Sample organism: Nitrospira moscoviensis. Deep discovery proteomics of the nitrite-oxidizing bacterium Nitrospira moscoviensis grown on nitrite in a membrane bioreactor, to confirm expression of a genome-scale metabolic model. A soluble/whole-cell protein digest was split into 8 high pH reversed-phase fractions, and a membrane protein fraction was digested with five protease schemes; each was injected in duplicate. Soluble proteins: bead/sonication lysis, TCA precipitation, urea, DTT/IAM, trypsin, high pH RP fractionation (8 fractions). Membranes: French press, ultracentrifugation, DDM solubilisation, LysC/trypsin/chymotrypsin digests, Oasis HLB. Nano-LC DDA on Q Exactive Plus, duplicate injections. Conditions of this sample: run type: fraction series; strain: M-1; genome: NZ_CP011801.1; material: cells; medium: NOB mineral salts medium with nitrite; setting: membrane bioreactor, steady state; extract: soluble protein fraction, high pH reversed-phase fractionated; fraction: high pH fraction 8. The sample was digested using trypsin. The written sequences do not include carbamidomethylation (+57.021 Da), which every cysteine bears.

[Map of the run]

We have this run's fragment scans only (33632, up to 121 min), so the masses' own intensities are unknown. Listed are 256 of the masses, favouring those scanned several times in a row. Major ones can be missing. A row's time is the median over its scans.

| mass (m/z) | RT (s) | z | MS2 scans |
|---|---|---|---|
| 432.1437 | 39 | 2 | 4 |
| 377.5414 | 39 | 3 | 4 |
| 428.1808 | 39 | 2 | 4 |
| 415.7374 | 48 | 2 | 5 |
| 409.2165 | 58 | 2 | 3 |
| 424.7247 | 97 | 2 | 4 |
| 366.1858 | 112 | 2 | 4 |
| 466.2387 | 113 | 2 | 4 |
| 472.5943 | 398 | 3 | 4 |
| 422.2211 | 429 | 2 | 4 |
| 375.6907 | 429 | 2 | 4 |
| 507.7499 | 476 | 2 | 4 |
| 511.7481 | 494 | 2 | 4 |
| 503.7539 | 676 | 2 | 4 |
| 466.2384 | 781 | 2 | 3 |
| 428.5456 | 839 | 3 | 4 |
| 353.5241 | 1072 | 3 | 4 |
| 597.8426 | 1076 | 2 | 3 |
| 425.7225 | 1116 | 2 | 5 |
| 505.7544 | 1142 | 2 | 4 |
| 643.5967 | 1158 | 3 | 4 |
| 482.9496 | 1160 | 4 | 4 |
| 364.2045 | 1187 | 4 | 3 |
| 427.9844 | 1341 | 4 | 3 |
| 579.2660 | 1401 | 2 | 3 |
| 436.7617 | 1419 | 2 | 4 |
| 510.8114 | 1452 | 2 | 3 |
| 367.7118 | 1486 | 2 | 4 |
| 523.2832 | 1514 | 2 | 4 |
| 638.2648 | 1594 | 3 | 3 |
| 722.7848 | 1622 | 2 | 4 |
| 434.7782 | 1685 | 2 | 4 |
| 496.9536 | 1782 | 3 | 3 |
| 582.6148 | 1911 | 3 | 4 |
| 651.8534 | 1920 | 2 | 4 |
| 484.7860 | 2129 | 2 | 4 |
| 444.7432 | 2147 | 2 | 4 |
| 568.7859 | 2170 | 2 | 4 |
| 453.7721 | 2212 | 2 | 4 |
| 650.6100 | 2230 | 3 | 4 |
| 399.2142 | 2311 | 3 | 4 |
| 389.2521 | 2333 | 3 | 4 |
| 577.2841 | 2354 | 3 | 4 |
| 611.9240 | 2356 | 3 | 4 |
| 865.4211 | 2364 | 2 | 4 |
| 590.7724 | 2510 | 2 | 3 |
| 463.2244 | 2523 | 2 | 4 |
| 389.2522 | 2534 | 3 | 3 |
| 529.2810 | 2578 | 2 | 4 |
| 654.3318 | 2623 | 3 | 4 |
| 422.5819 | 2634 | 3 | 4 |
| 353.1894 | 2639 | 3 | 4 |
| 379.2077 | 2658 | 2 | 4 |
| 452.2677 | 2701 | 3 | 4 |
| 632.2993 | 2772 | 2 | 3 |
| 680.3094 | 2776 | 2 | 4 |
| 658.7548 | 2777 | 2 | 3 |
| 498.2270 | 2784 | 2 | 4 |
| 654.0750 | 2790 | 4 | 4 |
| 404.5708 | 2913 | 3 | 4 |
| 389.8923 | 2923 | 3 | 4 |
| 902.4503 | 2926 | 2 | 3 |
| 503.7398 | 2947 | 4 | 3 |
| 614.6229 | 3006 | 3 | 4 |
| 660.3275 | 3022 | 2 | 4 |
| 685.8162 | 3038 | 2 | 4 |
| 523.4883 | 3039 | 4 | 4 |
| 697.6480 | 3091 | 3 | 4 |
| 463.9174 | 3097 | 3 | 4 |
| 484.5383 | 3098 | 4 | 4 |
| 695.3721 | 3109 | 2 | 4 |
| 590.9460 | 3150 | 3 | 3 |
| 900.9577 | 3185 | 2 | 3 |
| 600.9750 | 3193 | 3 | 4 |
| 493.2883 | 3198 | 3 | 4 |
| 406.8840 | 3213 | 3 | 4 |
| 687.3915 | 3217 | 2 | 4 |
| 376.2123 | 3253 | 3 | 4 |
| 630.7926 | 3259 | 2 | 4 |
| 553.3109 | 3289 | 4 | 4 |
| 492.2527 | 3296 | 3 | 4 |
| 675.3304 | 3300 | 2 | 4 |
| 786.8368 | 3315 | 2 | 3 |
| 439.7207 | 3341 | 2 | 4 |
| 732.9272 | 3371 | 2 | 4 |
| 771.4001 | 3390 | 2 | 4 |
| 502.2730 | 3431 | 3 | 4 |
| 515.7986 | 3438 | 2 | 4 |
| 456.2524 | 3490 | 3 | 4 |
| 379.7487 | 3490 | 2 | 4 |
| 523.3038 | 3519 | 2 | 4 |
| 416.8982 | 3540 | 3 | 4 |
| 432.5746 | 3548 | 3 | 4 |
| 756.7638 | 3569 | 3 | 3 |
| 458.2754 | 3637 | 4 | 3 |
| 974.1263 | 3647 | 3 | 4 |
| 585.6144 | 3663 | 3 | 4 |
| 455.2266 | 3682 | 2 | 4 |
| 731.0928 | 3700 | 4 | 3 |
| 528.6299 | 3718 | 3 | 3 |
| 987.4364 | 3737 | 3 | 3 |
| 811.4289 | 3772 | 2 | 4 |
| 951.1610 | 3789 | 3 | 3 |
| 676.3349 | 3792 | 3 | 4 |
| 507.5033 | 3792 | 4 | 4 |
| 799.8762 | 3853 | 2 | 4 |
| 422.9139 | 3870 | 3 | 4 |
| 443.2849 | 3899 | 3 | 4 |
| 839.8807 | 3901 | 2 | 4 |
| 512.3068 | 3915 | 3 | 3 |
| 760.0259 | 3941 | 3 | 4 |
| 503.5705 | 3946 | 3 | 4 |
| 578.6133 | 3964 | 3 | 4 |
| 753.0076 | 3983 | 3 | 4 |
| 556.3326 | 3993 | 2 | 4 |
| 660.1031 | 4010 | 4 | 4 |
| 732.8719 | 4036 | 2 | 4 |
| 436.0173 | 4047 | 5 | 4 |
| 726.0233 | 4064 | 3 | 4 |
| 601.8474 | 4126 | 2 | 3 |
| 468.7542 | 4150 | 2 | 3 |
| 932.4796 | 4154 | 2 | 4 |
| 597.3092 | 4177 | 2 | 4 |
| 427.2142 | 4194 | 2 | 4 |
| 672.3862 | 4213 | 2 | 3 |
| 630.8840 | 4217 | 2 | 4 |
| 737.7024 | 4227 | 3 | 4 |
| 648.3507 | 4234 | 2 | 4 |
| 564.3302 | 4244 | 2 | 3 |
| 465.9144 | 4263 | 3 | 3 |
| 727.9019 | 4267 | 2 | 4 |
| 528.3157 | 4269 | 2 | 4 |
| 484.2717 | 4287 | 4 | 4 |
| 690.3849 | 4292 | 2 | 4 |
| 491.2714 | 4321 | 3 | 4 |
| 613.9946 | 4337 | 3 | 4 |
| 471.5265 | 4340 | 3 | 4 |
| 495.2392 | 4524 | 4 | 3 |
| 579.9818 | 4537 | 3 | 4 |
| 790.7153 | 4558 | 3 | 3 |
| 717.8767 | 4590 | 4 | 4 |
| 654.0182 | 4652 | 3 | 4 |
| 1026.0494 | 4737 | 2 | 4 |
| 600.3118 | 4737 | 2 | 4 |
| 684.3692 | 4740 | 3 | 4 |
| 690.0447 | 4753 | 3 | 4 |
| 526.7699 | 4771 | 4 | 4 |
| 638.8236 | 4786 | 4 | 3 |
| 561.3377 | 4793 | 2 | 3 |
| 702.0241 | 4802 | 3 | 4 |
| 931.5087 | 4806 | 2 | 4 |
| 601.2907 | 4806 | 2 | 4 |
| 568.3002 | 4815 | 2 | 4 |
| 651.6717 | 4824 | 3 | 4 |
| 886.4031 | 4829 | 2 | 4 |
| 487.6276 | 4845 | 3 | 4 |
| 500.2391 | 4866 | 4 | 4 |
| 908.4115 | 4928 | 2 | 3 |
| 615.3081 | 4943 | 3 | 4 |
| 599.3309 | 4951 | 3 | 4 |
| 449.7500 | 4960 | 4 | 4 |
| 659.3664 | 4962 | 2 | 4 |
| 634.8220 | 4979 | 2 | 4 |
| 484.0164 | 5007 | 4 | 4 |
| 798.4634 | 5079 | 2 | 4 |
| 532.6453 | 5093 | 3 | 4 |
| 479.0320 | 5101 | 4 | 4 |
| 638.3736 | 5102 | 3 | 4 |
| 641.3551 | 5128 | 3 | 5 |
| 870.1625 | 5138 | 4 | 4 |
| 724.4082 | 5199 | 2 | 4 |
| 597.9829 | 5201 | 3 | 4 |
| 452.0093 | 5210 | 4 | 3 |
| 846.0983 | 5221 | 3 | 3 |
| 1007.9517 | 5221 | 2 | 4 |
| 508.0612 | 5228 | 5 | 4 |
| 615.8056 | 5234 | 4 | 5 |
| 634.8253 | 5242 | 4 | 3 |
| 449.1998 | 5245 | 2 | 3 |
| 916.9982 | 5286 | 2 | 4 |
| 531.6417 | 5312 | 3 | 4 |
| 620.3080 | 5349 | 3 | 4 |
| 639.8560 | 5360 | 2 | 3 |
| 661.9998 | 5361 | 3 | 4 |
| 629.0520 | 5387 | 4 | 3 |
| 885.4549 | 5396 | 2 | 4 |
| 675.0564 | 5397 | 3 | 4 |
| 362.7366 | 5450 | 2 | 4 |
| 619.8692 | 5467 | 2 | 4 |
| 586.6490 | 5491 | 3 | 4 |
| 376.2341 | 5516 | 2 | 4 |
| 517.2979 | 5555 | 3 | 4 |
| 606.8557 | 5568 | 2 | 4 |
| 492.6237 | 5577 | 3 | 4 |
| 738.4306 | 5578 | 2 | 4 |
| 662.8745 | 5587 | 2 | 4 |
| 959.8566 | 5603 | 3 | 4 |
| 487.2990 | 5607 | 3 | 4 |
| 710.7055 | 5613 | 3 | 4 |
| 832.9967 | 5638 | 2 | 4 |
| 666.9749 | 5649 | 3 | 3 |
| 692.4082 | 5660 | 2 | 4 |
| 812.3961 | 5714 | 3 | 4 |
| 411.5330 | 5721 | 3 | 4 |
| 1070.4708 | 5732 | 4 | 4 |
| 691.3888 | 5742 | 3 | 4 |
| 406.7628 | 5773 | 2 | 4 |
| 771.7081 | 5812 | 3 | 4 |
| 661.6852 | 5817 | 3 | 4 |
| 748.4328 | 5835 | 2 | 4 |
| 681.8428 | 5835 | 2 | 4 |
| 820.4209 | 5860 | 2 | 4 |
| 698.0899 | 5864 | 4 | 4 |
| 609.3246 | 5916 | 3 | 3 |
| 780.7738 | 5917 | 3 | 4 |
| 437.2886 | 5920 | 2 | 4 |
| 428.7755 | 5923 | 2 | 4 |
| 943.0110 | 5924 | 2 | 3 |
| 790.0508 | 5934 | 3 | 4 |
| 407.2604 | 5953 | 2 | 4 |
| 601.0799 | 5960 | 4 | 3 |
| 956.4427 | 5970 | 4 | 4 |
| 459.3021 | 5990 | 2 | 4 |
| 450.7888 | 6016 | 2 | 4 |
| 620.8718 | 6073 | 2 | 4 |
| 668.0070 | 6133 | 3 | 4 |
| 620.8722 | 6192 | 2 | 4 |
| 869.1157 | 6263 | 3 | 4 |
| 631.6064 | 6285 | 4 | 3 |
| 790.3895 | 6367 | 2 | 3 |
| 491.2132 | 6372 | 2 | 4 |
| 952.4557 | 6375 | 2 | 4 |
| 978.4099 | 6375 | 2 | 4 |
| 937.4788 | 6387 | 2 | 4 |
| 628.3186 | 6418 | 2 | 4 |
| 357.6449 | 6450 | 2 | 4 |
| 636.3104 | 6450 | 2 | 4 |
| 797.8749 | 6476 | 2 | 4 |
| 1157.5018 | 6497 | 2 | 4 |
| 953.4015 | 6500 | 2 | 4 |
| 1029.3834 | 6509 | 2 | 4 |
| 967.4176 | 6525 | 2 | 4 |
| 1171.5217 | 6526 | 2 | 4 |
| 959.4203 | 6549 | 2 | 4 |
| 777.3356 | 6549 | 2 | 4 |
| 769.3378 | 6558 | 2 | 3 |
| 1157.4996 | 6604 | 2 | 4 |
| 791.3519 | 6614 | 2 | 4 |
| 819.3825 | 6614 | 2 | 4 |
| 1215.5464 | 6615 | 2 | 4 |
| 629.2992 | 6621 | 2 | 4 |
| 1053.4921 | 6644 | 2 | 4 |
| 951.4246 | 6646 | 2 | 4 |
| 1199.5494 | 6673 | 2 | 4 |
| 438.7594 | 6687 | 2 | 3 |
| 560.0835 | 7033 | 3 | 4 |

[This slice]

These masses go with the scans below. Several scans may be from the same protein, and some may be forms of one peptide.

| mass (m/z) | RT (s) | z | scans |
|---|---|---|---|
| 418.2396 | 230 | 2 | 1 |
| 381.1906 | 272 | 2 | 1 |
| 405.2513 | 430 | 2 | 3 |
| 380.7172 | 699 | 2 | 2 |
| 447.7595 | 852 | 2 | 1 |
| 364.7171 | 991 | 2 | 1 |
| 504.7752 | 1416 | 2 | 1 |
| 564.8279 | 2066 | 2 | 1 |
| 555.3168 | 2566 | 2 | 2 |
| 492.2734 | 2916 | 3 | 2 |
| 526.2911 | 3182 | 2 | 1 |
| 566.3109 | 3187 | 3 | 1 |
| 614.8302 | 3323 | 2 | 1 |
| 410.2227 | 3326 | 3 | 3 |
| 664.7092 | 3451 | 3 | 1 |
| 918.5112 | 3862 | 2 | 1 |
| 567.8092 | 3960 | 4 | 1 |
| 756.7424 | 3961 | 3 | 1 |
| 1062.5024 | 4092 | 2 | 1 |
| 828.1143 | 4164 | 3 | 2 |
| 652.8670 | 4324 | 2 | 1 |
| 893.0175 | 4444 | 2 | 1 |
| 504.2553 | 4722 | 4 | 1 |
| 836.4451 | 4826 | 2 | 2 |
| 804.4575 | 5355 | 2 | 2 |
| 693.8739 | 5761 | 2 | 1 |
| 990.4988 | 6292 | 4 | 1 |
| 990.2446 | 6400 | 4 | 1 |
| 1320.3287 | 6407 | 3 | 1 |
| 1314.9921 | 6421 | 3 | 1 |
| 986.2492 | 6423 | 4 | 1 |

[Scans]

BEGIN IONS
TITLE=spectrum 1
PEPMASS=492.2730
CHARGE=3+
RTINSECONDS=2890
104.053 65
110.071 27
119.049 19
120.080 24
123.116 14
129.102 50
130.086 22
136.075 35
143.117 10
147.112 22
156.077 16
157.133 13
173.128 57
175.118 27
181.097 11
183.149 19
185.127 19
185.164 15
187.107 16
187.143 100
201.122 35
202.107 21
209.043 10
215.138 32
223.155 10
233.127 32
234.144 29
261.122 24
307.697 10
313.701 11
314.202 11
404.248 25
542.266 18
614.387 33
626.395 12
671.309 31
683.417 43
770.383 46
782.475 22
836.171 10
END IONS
Likeliest peptide: MPYINKNPIGLSK (very likely, 90%)
Matched peaks: 147.112 y1; 234.144 y2; 404.248 y4; 614.387 y6; 307.697 y6²⁺; 129.102 y1-H2O; 130.086 y1-NH3; 104.053 imm(M); 136.075 imm(Y)

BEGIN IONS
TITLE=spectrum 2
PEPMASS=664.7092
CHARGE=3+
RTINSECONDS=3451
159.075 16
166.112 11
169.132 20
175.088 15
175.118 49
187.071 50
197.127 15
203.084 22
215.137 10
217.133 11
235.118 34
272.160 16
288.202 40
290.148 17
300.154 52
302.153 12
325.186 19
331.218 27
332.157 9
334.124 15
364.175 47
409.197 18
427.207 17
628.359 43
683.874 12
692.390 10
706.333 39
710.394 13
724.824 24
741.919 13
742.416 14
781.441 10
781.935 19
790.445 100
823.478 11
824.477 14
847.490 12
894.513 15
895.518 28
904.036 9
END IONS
Likeliest peptide: GELLPVQPLKAESALDRR (very likely, 90%)
Matched peaks: 175.118 y1; 331.218 y2; 166.112 y2²⁺; 628.359 y11²⁺; 692.390 y12²⁺; 741.919 y13²⁺; 790.445 y14²⁺; 187.071 b2; 300.154 b3; 683.874 y12-NH3²⁺; 781.441 y14-H2O²⁺; 781.935 y14-NH3²⁺; 159.075 a2; 272.160 a3; 169.132 int(PV-CO); 197.127 int(PV); 325.186 int(PVQ); 742.416 y13²⁺ isotope
Looks chimeric with: MAMVALGIHDIR [z=2] - 203.084 b2; 288.202 y2; 334.124 b3; 710.394 y6; 823.478 y7; 894.513 y8

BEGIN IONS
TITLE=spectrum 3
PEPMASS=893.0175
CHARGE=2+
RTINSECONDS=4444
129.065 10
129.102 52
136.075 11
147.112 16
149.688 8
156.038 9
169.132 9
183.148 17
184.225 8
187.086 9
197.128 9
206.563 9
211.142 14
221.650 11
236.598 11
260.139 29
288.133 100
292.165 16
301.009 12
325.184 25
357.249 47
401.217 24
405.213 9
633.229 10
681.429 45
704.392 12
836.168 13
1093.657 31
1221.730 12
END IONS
Likeliest peptide: TWIYKGELLPVQPLK (very likely, 90%)
Matched peaks: 147.112 y1; 357.249 y3; 681.429 y6; 1093.657 y10; 288.133 b2; 401.217 b3; 129.102 y1-H2O; 260.139 a2; 169.132 int(PV-CO); 183.148 int(LP-CO); 197.128 int(PV); 211.142 int(LP); 292.165 int(YK); 325.184 int(PVQ); 136.075 imm(Y)

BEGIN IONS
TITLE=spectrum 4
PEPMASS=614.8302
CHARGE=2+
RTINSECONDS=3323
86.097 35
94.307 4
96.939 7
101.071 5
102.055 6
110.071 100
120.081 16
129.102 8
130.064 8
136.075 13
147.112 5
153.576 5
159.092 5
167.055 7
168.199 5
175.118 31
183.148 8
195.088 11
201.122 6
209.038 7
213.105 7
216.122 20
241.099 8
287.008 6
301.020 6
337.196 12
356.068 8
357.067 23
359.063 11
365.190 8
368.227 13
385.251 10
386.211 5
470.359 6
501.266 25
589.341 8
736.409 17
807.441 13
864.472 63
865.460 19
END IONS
Likeliest peptide: GGLHGAFGFPIR (near certain, 99%)
Matched peaks: 175.118 y1; 385.251 y3; 589.341 y5; 736.409 y6; 807.441 y7; 864.472 y8; 501.266 y9²⁺; 365.190 b4; 368.227 y3-NH3; 337.196 a4; 195.088 int(HG); 86.097 imm(L/I); 110.071 imm(H); 120.081 imm(F)

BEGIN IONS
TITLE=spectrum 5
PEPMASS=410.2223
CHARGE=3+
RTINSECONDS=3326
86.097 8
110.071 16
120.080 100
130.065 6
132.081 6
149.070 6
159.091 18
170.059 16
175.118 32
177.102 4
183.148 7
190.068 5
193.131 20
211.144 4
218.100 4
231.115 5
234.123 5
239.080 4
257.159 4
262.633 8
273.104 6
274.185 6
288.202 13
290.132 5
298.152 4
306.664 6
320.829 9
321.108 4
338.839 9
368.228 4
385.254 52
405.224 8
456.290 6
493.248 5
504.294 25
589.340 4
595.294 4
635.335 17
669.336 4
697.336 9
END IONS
The same neutral mass as scan 4, in a different charge state and at about the same time. Recurring here: that scan's y1, y3 and y5.
Likeliest peptide: GGLHGAFGFPIR (near certain, 99%)
Matched peaks: 175.118 y1; 288.202 y2; 385.254 y3; 193.131 y3²⁺; 589.340 y5; 493.248 b6; 697.336 b8; 368.228 y3-NH3; 183.148 int(PI-CO); 211.144 int(PI); 86.097 imm(L/I); 110.071 imm(H); 120.080 imm(F)

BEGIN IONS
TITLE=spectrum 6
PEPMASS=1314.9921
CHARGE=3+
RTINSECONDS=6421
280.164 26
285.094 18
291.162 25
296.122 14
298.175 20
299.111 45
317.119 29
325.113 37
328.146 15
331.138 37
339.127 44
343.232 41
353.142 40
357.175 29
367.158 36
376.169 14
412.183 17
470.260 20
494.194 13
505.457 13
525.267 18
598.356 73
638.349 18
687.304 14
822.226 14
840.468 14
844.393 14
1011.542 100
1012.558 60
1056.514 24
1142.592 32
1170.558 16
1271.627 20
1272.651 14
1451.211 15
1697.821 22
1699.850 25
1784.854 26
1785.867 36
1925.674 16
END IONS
Likeliest peptide: NEILSVIAFLQ[+0.9840]QMSGEPISVSPSELEMPSQTPSAPVK isolated at M+1 (long shot, 35%) / NEILSVIAFLQQ[+0.9840]MSGEPISVSPSELEMPSQTPSAPVK isolated at M+1 (long shot, 35%) / NEILSVIAFLQQMSGEPISVSPSELEMPSQTPSAPVK isolated at M+2 (long shot, 20%)
Matched peaks, assuming the first: 343.232 y3; 598.356 y6; 1011.542 y10; 1142.592 y11; 1271.627 y12; 1697.821 y16; 1784.854 y17; 357.175 b3; 470.260 b4; 840.468 b8; 291.162 y6-NH3²⁺; 638.349 b6-H2O; 280.164 int(PIS-H2O); 298.175 int(PIS); 1785.867 y17 isotope

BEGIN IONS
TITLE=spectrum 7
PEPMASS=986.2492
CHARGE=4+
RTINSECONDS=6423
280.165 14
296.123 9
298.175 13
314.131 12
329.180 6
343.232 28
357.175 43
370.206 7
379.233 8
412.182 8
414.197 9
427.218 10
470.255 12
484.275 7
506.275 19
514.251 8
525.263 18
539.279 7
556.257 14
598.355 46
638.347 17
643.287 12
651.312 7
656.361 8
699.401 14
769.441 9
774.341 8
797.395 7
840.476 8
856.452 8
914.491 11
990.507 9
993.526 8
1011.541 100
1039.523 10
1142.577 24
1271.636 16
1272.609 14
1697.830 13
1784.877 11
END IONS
Likeliest peptide: NEILSVIAFLQQMSGEPISVSPSELEMPSQTPSAPVK isolated at M+1 (very likely, 85%)
Matched peaks: 343.232 y3; 598.355 y6; 699.401 y7; 914.491 y9; 1011.541 y10; 506.275 y10²⁺; 1142.577 y11; 1271.636 y12; 1697.830 y16; 1784.877 y17; 357.175 b3; 470.255 b4; 656.361 b6; 769.441 b7; 840.476 b8; 484.275 y5-NH3; 993.526 y10-H2O; 539.279 b5-H2O; 638.347 b6-H2O; 329.180 a3; 280.165 int(PIS-H2O); 296.123 int(PSE-H2O); 298.175 int(PIS); 314.131 int(PSE); 370.206 int(LQQ); 414.197 int(PSQT); 427.218 int(EPIS); 556.257 int(PSELE)

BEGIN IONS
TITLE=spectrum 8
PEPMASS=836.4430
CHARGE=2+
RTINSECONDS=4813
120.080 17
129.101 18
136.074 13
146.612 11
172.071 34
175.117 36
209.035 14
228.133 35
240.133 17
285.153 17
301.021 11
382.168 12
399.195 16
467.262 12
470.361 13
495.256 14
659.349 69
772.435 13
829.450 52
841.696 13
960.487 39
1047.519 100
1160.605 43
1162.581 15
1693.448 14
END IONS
Likeliest peptide: GNLNLLSMGLPSAAASR (near certain, 99%)
Matched peaks: 175.117 y1; 659.349 y7; 772.435 y8; 829.450 y9; 960.487 y10; 1047.519 y11; 1160.605 y12; 172.071 b2; 285.153 b3; 399.195 b4; 382.168 b4-NH3; 495.256 b5-NH3; 228.133 int(NL)

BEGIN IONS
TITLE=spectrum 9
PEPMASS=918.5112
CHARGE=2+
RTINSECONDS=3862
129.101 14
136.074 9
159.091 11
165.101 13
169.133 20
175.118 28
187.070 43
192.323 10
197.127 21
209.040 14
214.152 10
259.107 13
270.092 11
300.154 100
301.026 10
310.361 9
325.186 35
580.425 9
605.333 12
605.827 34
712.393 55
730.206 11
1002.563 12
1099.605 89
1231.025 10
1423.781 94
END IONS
Relative to scan 2, the neutral mass is about 156.10 Da lighter. Shared peaks include scan 2's b2, b3 and y1. Shifted by that mass, divided by the ion's charge: scan 2's y14²⁺ to 712.393 (y13²⁺ here).
Likeliest peptide: GELLPVQPLKAESALDR (very likely, 90%)
Matched peaks: 175.118 y1; 1099.605 y10; 1423.781 y13; 712.393 y13²⁺; 187.070 b2; 300.154 b3; 605.333 y11-H2O²⁺; 605.827 y11-NH3²⁺; 169.133 int(PV-CO); 197.127 int(PV); 325.186 int(PVQ)

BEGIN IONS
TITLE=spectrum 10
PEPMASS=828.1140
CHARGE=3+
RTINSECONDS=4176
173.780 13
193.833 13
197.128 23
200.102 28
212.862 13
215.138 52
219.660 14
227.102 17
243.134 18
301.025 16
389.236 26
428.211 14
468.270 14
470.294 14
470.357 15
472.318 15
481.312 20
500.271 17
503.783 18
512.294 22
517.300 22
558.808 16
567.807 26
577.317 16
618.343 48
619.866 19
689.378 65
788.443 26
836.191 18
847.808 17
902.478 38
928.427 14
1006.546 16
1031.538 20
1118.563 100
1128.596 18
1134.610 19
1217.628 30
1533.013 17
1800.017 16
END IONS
Likeliest peptide: EIKKPELDAQLVSENVATQLEK (very likely, 90%)
Matched peaks: 389.236 y3; 517.300 y4; 618.343 y5; 689.378 y6; 788.443 y7; 902.478 y8; 1031.538 y9; 1118.563 y10; 1217.628 y11; 243.134 b2; 500.271 y4-NH3; 481.312 b4-H2O; 468.270 b8-H2O²⁺; 1006.546 b9-H2O; 503.783 b9-H2O²⁺; 1134.610 b10-H2O; 567.807 b10-H2O²⁺; 215.138 a2; 200.102 int(AQ); 227.102 int(PE); 428.211 int(LDAQ)

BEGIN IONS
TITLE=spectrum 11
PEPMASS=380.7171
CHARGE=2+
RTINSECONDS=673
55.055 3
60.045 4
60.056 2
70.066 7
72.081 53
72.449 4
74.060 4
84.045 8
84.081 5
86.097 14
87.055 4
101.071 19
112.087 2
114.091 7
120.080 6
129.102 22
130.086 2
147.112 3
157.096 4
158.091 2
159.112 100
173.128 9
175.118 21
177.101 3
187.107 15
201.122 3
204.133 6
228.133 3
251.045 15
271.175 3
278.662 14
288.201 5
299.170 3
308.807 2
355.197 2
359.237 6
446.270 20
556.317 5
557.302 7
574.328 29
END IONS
Likeliest peptide: SVQSALR (near certain, 99%)
Matched peaks: 175.118 y1; 288.201 y2; 359.237 y3; 446.270 y4; 574.328 y5; 187.107 b2; 158.091 y1-NH3; 271.175 y2-NH3; 556.317 y5-H2O; 557.302 y5-NH3; 278.662 y5-H2O²⁺; 60.045 a1; 159.112 a2; 228.133 int(VQ); 72.081 imm(V); 84.045 imm(Q-NH3); 86.097 imm(L/I); 101.071 imm(Q); 112.087 imm(R-NH3)

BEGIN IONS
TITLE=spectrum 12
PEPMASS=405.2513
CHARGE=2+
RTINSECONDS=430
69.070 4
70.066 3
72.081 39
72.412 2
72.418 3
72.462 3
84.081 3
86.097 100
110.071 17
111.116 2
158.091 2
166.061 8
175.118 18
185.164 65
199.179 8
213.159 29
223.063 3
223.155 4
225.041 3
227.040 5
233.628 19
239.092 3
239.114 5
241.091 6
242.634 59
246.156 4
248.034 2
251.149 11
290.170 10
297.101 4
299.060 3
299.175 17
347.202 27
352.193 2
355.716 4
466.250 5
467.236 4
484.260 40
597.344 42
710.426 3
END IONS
Likeliest peptide: VIIHTAR (near certain, 99%)
Matched peaks: 175.118 y1; 246.156 y2; 347.202 y3; 484.260 y4; 242.634 y4²⁺; 597.344 y5; 299.175 y5²⁺; 710.426 y6; 355.716 y6²⁺; 213.159 b2; 158.091 y1-NH3; 466.250 y4-H2O; 467.236 y4-NH3; 233.628 y4-H2O²⁺; 290.170 y5-H2O²⁺; 185.164 a2; 223.155 int(IH-CO); 239.114 int(HT); 251.149 int(IH); 352.193 int(IHT); 72.081 imm(V); 86.097 imm(L/I); 110.071 imm(H)

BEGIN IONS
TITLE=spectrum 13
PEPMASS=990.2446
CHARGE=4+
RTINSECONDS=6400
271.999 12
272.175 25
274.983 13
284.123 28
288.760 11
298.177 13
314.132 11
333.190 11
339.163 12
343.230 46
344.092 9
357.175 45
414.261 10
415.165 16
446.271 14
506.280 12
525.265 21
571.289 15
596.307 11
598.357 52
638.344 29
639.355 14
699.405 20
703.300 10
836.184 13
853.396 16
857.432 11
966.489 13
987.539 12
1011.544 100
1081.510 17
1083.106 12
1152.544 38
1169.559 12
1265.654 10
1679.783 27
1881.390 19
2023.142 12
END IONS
Likeliest peptide: NEILSVIAFLQQMSGEPISVSPSELEM[+15.9949]PSQTPSAPVK isolated at M+1 (long shot, 25%) / NEILSVIAFLQQ[+0.9840]MSGEPISVSPSELEM[+15.9949]PSQTPSAPVK (long shot, 15%) / NEILSVIAFLQ[+0.9840]QMSGEPISVSPSELEM[+15.9949]PSQTPSAPVK (long shot, 15%) / NEILSVIAFLQQM[+15.9949]SGEPISVSPSELEMPSQTPSAPVK isolated at M+1 (long shot, 5%)
Matched peaks, assuming the first: 343.230 y3; 598.357 y6; 699.405 y7; 1011.544 y10; 506.280 y10²⁺; 857.432 y16²⁺; 357.175 b3; 987.539 b9; 571.289 y11-NH3²⁺; 339.163 b3-H2O; 638.344 b6-H2O; 284.123 int(GEP); 298.177 int(PIS); 314.132 int(PSE); 703.300 int(PSELEM[+15.9949])

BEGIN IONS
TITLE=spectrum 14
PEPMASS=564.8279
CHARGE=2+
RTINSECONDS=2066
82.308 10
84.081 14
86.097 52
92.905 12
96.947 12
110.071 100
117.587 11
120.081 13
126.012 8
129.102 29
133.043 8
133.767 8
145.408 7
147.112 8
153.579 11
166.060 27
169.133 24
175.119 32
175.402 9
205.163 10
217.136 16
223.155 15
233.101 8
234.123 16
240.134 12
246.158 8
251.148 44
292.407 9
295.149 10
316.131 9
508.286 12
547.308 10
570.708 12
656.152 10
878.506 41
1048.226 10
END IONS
Likeliest peptide: LHGYTVLVAR (very likely, 90%)
Matched peaks: 175.119 y1; 246.158 y2; 878.506 y8; 508.286 y9²⁺; 251.148 b2; 223.155 a2; 86.097 imm(L/I); 110.071 imm(H)

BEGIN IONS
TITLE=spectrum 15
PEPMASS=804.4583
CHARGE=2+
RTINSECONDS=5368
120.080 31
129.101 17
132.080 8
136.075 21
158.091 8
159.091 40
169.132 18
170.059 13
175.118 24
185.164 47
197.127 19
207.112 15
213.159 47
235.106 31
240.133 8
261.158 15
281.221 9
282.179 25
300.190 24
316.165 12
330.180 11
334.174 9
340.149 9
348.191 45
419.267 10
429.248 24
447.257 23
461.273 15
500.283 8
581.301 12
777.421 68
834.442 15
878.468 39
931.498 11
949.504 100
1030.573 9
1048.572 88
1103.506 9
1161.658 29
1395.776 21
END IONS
Likeliest peptide: LVSFLVATPVGTFTR (near certain, 99%)
Matched peaks: 175.118 y1; 581.301 y5; 777.421 y7; 878.468 y8; 949.504 y9; 1048.572 y10; 1161.658 y11; 213.159 b2; 300.190 b3; 447.257 b4; 158.091 y1-NH3; 931.498 y9-H2O; 282.179 b3-H2O; 429.248 b4-H2O; 185.164 a2; 169.132 int(PV-CO); 197.127 int(PV); 207.112 int(SF-CO); 235.106 int(SF); 261.158 int(FL); 316.165 int(VSF-H2O); 330.180 int(SFL-H2O); 334.174 int(VSF); 348.191 int(SFL); 120.080 imm(F)

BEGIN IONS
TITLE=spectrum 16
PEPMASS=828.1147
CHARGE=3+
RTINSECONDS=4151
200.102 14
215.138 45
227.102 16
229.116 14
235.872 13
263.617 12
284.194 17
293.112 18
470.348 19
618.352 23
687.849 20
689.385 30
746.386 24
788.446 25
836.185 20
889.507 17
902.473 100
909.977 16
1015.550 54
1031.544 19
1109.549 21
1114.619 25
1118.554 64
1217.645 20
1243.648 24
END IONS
Same precursor as scan 10 and at about the same time. Recurring here: that scan's y5, y6, y7, y9, y10 and y11.
Likeliest peptide: EIKKPELDAQLVSENVATQLEK (very likely, 90%)
Matched peaks: 618.352 y5; 689.385 y6; 788.446 y7; 1031.544 y9; 1118.554 y10; 1217.645 y11; 215.138 a2

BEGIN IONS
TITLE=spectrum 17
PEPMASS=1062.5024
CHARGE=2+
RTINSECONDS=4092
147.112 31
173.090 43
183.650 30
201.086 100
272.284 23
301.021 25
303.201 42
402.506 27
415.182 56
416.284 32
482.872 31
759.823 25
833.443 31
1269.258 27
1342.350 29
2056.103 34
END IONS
Likeliest peptide: AEVDYGFAEAHTTMGQIGVK (very likely, 90%)
Matched peaks: 147.112 y1; 303.201 y3; 416.284 y4; 833.443 y8; 201.086 b2; 415.182 b4; 173.090 a2

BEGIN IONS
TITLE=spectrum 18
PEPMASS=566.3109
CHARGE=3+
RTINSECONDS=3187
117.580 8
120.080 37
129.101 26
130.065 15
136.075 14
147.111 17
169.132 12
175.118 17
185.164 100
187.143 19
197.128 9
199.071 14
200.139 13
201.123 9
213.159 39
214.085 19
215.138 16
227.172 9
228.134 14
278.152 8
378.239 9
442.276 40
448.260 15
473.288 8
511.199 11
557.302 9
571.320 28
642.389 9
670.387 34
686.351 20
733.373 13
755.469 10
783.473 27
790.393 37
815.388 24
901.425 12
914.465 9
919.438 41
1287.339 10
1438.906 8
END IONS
Likeliest peptide: GRETILLVEDEPAVR (near certain, 99%)
Matched peaks: 175.118 y1; 442.276 y4; 571.320 y5; 686.351 y6; 815.388 y7; 914.465 y8; 557.302 b5; 670.387 b6; 783.473 b7; 642.389 a6
Looks chimeric with: VLEGPGMGLMK [z=2] - 147.111 y1; 213.159 b2; 278.152 y2; 448.260 y4; 733.373 y7; 790.393 y8; 919.438 y9

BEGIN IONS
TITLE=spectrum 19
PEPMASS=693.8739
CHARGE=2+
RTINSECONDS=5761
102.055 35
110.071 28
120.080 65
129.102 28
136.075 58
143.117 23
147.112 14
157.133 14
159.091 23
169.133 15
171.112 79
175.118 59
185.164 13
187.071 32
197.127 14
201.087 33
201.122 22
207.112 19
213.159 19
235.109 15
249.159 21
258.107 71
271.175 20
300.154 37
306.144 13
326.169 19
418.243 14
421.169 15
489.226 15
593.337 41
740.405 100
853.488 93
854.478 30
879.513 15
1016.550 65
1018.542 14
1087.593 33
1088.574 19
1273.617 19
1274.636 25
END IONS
Likeliest peptide: IGEAYIFSAFIR (near certain, 99%)
Matched peaks: 175.118 y1; 593.337 y5; 740.405 y6; 853.488 y7; 1016.550 y8; 1087.593 y9; 171.112 b2; 300.154 b3; 271.175 y2-NH3; 418.243 y3-NH3; 143.117 a2; 187.071 int(GE); 201.087 int(EA); 207.112 int(AY-CO); 235.109 int(AY); 258.107 int(GEA); 306.144 int(FSA); 421.169 int(GEAY); 102.055 imm(E); 120.080 imm(F); 136.075 imm(Y)

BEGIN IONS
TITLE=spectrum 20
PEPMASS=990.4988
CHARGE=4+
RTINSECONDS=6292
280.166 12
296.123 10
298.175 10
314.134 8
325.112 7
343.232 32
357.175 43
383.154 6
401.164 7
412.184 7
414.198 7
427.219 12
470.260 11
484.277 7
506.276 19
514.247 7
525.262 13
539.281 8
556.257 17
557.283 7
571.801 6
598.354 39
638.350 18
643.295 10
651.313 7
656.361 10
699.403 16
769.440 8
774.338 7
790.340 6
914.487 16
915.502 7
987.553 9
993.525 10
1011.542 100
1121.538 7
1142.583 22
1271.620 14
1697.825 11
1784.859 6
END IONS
Likeliest peptide: NEILSVIAFLQQM[+15.9949]SGEPISVSPSELEMPSQTPSAPVK isolated at M+2 (very likely, 85%)
Matched peaks: 343.232 y3; 598.354 y6; 699.403 y7; 914.487 y9; 1011.542 y10; 506.276 y10²⁺; 1142.583 y11; 571.801 y11²⁺; 1271.620 y12; 1697.825 y16; 1784.859 y17; 357.175 b3; 470.260 b4; 557.283 b5; 656.361 b6; 769.440 b7; 987.553 b9; 484.277 y5-NH3; 993.525 y10-H2O; 539.281 b5-H2O; 638.350 b6-H2O; 280.166 int(PIS-H2O); 296.123 int(PSE-H2O); 298.175 int(PIS); 314.134 int(PSE); 401.164 int(SPSE); 414.198 int(PSQT); 427.219 int(EPIS); 556.257 int(PSELE)

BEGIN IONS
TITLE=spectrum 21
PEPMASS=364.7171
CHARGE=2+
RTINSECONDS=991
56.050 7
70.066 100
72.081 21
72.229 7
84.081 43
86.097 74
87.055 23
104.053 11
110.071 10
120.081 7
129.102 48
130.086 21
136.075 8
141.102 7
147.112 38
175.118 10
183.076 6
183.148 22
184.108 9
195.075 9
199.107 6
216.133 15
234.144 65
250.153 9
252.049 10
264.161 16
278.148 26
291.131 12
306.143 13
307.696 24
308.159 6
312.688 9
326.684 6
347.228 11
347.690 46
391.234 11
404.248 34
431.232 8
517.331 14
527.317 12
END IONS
Compared with scan 1, this peptide measures about 746.38 Da lighter. Shared peaks include that scan's y1, y2, y4 and y6²⁺.
Likeliest peptide: NPIGLSK (near certain, 99%)
Matched peaks: 147.112 y1; 234.144 y2; 347.228 y3; 404.248 y4; 517.331 y5; 307.696 y6²⁺; 129.102 y1-H2O; 130.086 y1-NH3; 216.133 y2-H2O; 195.075 b2-NH3; 308.159 b3-NH3; 87.055 a1; 184.108 a2; 70.066 imm(P); 84.081 imm(K-NH3); 86.097 imm(L/I)

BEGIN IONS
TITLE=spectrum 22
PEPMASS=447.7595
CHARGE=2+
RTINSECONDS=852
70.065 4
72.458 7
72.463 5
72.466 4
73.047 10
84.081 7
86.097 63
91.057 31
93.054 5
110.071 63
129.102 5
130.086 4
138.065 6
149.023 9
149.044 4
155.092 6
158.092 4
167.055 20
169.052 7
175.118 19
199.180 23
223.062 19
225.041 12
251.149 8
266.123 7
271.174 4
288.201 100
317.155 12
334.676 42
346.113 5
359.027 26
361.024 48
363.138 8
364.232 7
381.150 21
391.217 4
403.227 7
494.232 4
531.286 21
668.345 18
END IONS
Likeliest peptide: LLHQDIR (near certain, 99%)
Matched peaks: 175.118 y1; 288.201 y2; 403.227 y3; 531.286 y4; 668.345 y5; 334.676 y5²⁺; 391.217 y6²⁺; 364.232 b3; 158.092 y1-NH3; 271.174 y2-NH3; 199.180 a2; 251.149 int(LH); 266.123 int(HQ); 381.150 int(HQD); 494.232 int(LHQD); 86.097 imm(L/I); 110.071 imm(H)

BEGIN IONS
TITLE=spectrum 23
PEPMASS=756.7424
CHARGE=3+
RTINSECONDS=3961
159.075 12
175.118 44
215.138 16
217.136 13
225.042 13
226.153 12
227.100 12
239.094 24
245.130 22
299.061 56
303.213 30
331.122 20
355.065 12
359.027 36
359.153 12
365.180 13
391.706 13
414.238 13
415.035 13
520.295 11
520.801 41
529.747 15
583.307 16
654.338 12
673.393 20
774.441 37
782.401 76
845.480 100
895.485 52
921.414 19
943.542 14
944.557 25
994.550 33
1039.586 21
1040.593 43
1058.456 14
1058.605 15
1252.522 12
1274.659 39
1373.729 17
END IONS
Likeliest peptide: KPELDAQLVSENVATQLEKR (near certain, 99%)
Matched peaks: 175.118 y1; 303.213 y2; 673.393 y5; 774.441 y6; 845.480 y7; 944.557 y8; 1058.605 y9; 1274.659 y11; 1373.729 y12; 226.153 b2; 583.307 b5; 654.338 b6; 782.401 b7; 391.706 b7²⁺; 895.485 b8; 994.550 b9; 414.238 y3-H2O; 1040.593 y9-H2O; 520.801 y9-H2O²⁺; 227.100 int(PE); 331.122 int(SEN)

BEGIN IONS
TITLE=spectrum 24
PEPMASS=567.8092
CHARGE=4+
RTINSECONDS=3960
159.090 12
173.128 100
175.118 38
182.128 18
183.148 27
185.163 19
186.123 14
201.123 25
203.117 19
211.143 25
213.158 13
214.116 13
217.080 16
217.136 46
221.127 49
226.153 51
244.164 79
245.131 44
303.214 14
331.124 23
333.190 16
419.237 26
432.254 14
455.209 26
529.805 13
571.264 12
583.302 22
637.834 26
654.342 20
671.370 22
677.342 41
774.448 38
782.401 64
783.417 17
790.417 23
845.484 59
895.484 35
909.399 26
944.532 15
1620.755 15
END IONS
Same neutral mass as scan 23, at another charge and at about the same time. The peaks in common include scan 23's b5, b6, b7, b8, y1, y2, y6 and y7.
Likeliest peptide: KPELDAQLVSENVATQLEKR (near certain, 99%)
Matched peaks: 175.118 y1; 303.214 y2; 432.254 y3; 774.448 y6; 845.484 y7; 529.805 y9²⁺; 637.834 y11²⁺; 226.153 b2; 583.302 b5; 654.342 b6; 782.401 b7; 895.484 b8; 331.124 int(SEN); 455.209 int(PELD)

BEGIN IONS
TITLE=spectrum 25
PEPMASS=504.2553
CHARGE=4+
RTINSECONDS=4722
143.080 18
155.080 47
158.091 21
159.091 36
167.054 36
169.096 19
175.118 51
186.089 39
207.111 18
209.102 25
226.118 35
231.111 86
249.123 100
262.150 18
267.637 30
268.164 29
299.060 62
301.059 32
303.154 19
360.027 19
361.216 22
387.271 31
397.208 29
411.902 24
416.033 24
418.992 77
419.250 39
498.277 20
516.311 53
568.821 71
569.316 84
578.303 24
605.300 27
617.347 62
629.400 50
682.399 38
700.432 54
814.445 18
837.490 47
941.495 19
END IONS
Likeliest peptide: FGTIHWSFPQMIAHVSR (very likely, 90%)
Matched peaks: 175.118 y1; 262.150 y2; 361.216 y3; 498.277 y4; 569.316 y5; 682.399 y6; 941.495 y8; 158.091 y1-NH3; 159.091 imm(W)

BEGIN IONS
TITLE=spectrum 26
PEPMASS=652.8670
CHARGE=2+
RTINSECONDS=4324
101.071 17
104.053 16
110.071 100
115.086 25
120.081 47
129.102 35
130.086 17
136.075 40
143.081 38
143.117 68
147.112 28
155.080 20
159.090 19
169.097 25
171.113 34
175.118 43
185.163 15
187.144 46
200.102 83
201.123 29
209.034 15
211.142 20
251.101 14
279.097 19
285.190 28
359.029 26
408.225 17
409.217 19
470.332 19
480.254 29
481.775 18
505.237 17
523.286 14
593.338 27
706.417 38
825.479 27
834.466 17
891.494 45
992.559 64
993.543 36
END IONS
Likeliest peptide: AAGLTGQLLAFSR (near certain, 99%)
Matched peaks: 175.118 y1; 409.217 y3; 480.254 y4; 593.338 y5; 706.417 y6; 891.494 y8; 143.081 b2; 200.102 b3; 825.479 b9; 115.086 a2; 101.071 imm(Q); 120.081 imm(F)

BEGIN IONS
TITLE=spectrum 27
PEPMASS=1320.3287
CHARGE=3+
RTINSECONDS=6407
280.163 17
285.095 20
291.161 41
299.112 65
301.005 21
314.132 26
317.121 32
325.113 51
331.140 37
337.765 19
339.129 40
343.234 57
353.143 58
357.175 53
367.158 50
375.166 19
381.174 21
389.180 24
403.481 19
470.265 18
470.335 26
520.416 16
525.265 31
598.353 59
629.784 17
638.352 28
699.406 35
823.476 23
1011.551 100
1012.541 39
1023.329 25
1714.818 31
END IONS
Likeliest peptide: NEILSVIAFLQQMSGEPISVSPSELEM[+15.9949]PSQTPSAPVK isolated at M+2 (toss-up, 40%) / NEILSVIAFLQQM[+15.9949]SGEPISVSPSELEMPSQTPSAPVK isolated at M+2 (long shot, 20%)
Matched peaks, assuming the first: 343.234 y3; 598.353 y6; 699.406 y7; 1011.551 y10; 357.175 b3; 470.265 b4; 638.352 b6-H2O

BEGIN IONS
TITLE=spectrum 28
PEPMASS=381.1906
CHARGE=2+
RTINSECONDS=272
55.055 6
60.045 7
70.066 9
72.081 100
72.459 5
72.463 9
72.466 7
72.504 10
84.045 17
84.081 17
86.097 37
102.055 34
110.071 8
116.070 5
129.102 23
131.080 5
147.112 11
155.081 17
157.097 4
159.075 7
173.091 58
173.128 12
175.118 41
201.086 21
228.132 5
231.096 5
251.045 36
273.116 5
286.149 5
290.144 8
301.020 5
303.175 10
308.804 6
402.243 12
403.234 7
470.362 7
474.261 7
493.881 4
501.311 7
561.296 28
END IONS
Likeliest peptide: AESALDR (near certain, 99%)
Matched peaks: 175.118 y1; 290.144 y2; 474.261 y4; 561.296 y5; 201.086 b2; 273.116 y2-NH3; 173.091 a2; 60.045 imm(S); 84.045 imm(E-H2O); 86.097 imm(L/I); 102.055 imm(E)

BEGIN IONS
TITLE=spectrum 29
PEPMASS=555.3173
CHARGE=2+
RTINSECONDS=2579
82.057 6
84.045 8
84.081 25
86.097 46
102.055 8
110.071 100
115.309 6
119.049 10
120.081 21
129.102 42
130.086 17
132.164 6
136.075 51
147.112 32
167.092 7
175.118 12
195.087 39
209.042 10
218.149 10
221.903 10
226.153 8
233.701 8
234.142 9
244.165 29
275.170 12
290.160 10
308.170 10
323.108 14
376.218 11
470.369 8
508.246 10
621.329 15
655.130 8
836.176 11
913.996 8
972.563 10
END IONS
Likeliest peptide: HGIEALLTGAK (near certain, 99%)
Matched peaks: 147.112 y1; 218.149 y2; 275.170 y3; 376.218 y4; 972.563 y10; 195.087 b2; 308.170 b3; 508.246 b5; 621.329 b6; 129.102 y1-H2O; 130.086 y1-NH3; 290.160 b3-H2O; 167.092 a2; 84.045 imm(E-H2O); 84.081 imm(K-NH3); 86.097 imm(L/I); 102.055 imm(E); 110.071 imm(H)

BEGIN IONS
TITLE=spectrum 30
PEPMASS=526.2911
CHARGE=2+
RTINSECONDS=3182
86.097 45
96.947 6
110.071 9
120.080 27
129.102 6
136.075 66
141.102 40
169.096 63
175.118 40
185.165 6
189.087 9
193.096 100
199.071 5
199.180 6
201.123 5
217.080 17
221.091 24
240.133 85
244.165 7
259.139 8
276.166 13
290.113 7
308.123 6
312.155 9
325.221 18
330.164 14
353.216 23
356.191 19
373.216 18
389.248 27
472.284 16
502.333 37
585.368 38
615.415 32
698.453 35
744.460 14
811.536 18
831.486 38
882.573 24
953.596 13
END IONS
Likeliest peptide: GYSELILTR (near certain, 99%)
Matched peaks: 175.118 y1; 276.166 y2; 389.248 y3; 502.333 y4; 615.415 y5; 744.460 y6; 831.486 y7; 221.091 b2; 308.123 b3; 259.139 y2-NH3; 290.113 b3-H2O; 193.096 a2; 189.087 int(SE-CO); 199.071 int(SE-H2O); 217.080 int(SE); 312.155 int(SEL-H2O); 330.164 int(SEL); 86.097 imm(L/I); 136.075 imm(Y)

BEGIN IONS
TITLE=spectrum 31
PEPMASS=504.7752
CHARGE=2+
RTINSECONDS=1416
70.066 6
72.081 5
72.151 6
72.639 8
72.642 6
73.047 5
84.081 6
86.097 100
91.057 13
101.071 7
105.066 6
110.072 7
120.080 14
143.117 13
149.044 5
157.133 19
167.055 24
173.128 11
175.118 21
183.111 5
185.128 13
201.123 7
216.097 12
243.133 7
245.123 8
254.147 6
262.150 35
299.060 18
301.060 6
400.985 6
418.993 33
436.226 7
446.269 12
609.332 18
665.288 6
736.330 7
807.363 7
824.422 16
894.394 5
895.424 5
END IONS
Likeliest peptide: LASQYAVTR (near certain, 99%)
Matched peaks: 175.118 y1; 446.269 y4; 609.332 y5; 824.422 y7; 185.128 b2; 254.147 b3-H2O; 157.133 a2; 173.128 int(VT-CO); 183.111 int(VT-H2O); 201.123 int(VT); 216.097 int(SQ); 72.081 imm(V); 86.097 imm(L/I); 101.071 imm(Q)

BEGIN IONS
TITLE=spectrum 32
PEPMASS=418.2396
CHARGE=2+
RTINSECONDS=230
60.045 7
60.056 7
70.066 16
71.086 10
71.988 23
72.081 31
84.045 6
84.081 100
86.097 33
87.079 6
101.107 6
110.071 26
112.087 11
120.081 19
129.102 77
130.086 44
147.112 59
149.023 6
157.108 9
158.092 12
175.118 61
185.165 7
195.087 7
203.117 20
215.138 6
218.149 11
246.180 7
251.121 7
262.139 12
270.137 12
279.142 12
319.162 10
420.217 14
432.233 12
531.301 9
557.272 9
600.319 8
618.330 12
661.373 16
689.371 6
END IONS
Likeliest peptide: RQFVSAK (near certain, 99%)
Matched peaks: 147.112 y1; 218.149 y2; 432.233 b3; 531.301 b4; 618.330 b5; 689.371 b6; 129.102 y1-H2O; 130.086 y1-NH3; 600.319 b5-H2O; 661.373 a6; 60.045 imm(S); 72.081 imm(V); 84.045 imm(Q-NH3); 84.081 imm(K-NH3); 101.107 imm(K); 112.087 imm(R-NH3); 120.081 imm(F)

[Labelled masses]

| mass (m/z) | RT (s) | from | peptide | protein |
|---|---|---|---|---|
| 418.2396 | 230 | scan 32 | RQFVSAK | histidine kinase (A0A0K2GHM6) |
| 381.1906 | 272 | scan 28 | AESALDR | rpsC |
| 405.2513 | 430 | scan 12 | VIIHTAR | rpsC |
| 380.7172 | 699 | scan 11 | SVQSALR | rpsC |
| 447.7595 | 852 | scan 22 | LLHQDIR | rpsC |
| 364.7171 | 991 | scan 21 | NPIGLSK | Putative Cytochrome c (A0A0K2G8I9) |
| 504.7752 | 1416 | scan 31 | LASQYAVTR | histidine kinase (A0A0K2GHM6) |
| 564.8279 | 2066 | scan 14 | LHGYTVLVAR | histidine kinase (A0A0K2GHM6) |
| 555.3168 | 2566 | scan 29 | HGIEALLTGAK | histidine kinase (A0A0K2GHM6) |
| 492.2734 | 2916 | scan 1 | MPYINKNPIGLSK | Putative Cytochrome c (A0A0K2G8I9) |
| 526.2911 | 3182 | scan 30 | GYSELILTR | histidine kinase (A0A0K2GHM6) |
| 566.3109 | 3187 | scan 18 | GRETILLVEDEPAVR | histidine kinase (A0A0K2GHM6) |
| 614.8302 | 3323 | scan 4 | GGLHGAFGFPIR | histidine kinase (A0A0K2GHM6) |
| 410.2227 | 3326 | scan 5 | GGLHGAFGFPIR | histidine kinase (A0A0K2GHM6) |
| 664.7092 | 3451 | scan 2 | GELLPVQPLKAESALDRR | rpsC |
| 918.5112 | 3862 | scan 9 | GELLPVQPLKAESALDR | rpsC |
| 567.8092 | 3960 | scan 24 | KPELDAQLVSENVATQLEKR | rpsC |
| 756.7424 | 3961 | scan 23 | KPELDAQLVSENVATQLEKR | rpsC |
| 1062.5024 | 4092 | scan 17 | AEVDYGFAEAHTTMGQIGVK | rpsC |
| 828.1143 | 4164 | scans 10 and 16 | EIKKPELDAQLVSENVATQLEK | rpsC |
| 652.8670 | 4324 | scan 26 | AAGLTGQLLAFSR | histidine kinase (A0A0K2GHM6) |
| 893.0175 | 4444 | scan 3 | TWIYKGELLPVQPLK | rpsC |
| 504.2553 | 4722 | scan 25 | FGTIHWSFPQMIAHVSR | Putative Fumarylacetoacetase (A0A0K2G6M8) |
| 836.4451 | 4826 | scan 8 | GNLNLLSMGLPSAAASR | histidine kinase (A0A0K2GHM6) |
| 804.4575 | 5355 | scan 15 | LVSFLVATPVGTFTR | Putative Fumarylacetoacetase (A0A0K2G6M8) |
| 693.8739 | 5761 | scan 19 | IGEAYIFSAFIR | histidine kinase (A0A0K2GHM6) |
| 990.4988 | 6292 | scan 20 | NEILSVIAFLQQM[+15.9949]SGEPISVSPSELEMPSQTPSAPVK isolated at M+2 | Putative Cytochrome c (A0A0K2G8I9) |
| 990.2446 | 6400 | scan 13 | NEILSVIAFLQQMSGEPISVSPSELEM[+15.9949]PSQTPSAPVK isolated at M+1 (only a guess) | Putative Cytochrome c (A0A0K2G8I9), if the peptide is right |
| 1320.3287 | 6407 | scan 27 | NEILSVIAFLQQMSGEPISVSPSELEM[+15.9949]PSQTPSAPVK isolated at M+2 (only a guess) | Putative Cytochrome c (A0A0K2G8I9), if the peptide is right |
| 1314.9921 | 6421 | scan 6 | NEILSVIAFLQ[+0.9840]QMSGEPISVSPSELEMPSQTPSAPVK isolated at M+1 (uncertain) | Putative Cytochrome c (A0A0K2G8I9) |
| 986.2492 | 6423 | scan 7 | NEILSVIAFLQQMSGEPISVSPSELEMPSQTPSAPVK isolated at M+1 | Putative Cytochrome c (A0A0K2G8I9) |

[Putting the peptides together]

- Scans 1, 6, 7, 20 and 21: 3 peptides of Putative Cytochrome c (NITMOv2_0738, A0A0K2G8I9). These scans cover residues 145-194 of its 207 residues. Scans 13 and 27 may belong here too.
- Scans 2, 3, 9, 10, 11, 12, 16, 17, 22, 23, 24 and 28: 10 peptides of Small ribosomal subunit protein uS3 (rpsC, A0A0K2G9M2). These scans cover residues 31-37, 65-71, 104-126, 136-142 and 179-221 of its 223 residues.
- Scans 4, 5, 8, 14, 18, 19, 26, 29, 30, 31 and 32: 10 peptides of histidine kinase (NITMOv2_4074, A0A0K2GHM6). These scans cover residues 232-248, 455-466, 478-486, 588-599, 682-690, 711-730, 910-924 and 933-953 of its 1034 residues.
- Scans 15 and 25: 2 peptides of Putative Fumarylacetoacetase (NITMOv2_0062, A0A0K2G6M8). These scans cover residues 3-17 and 260-276 of its 332 residues.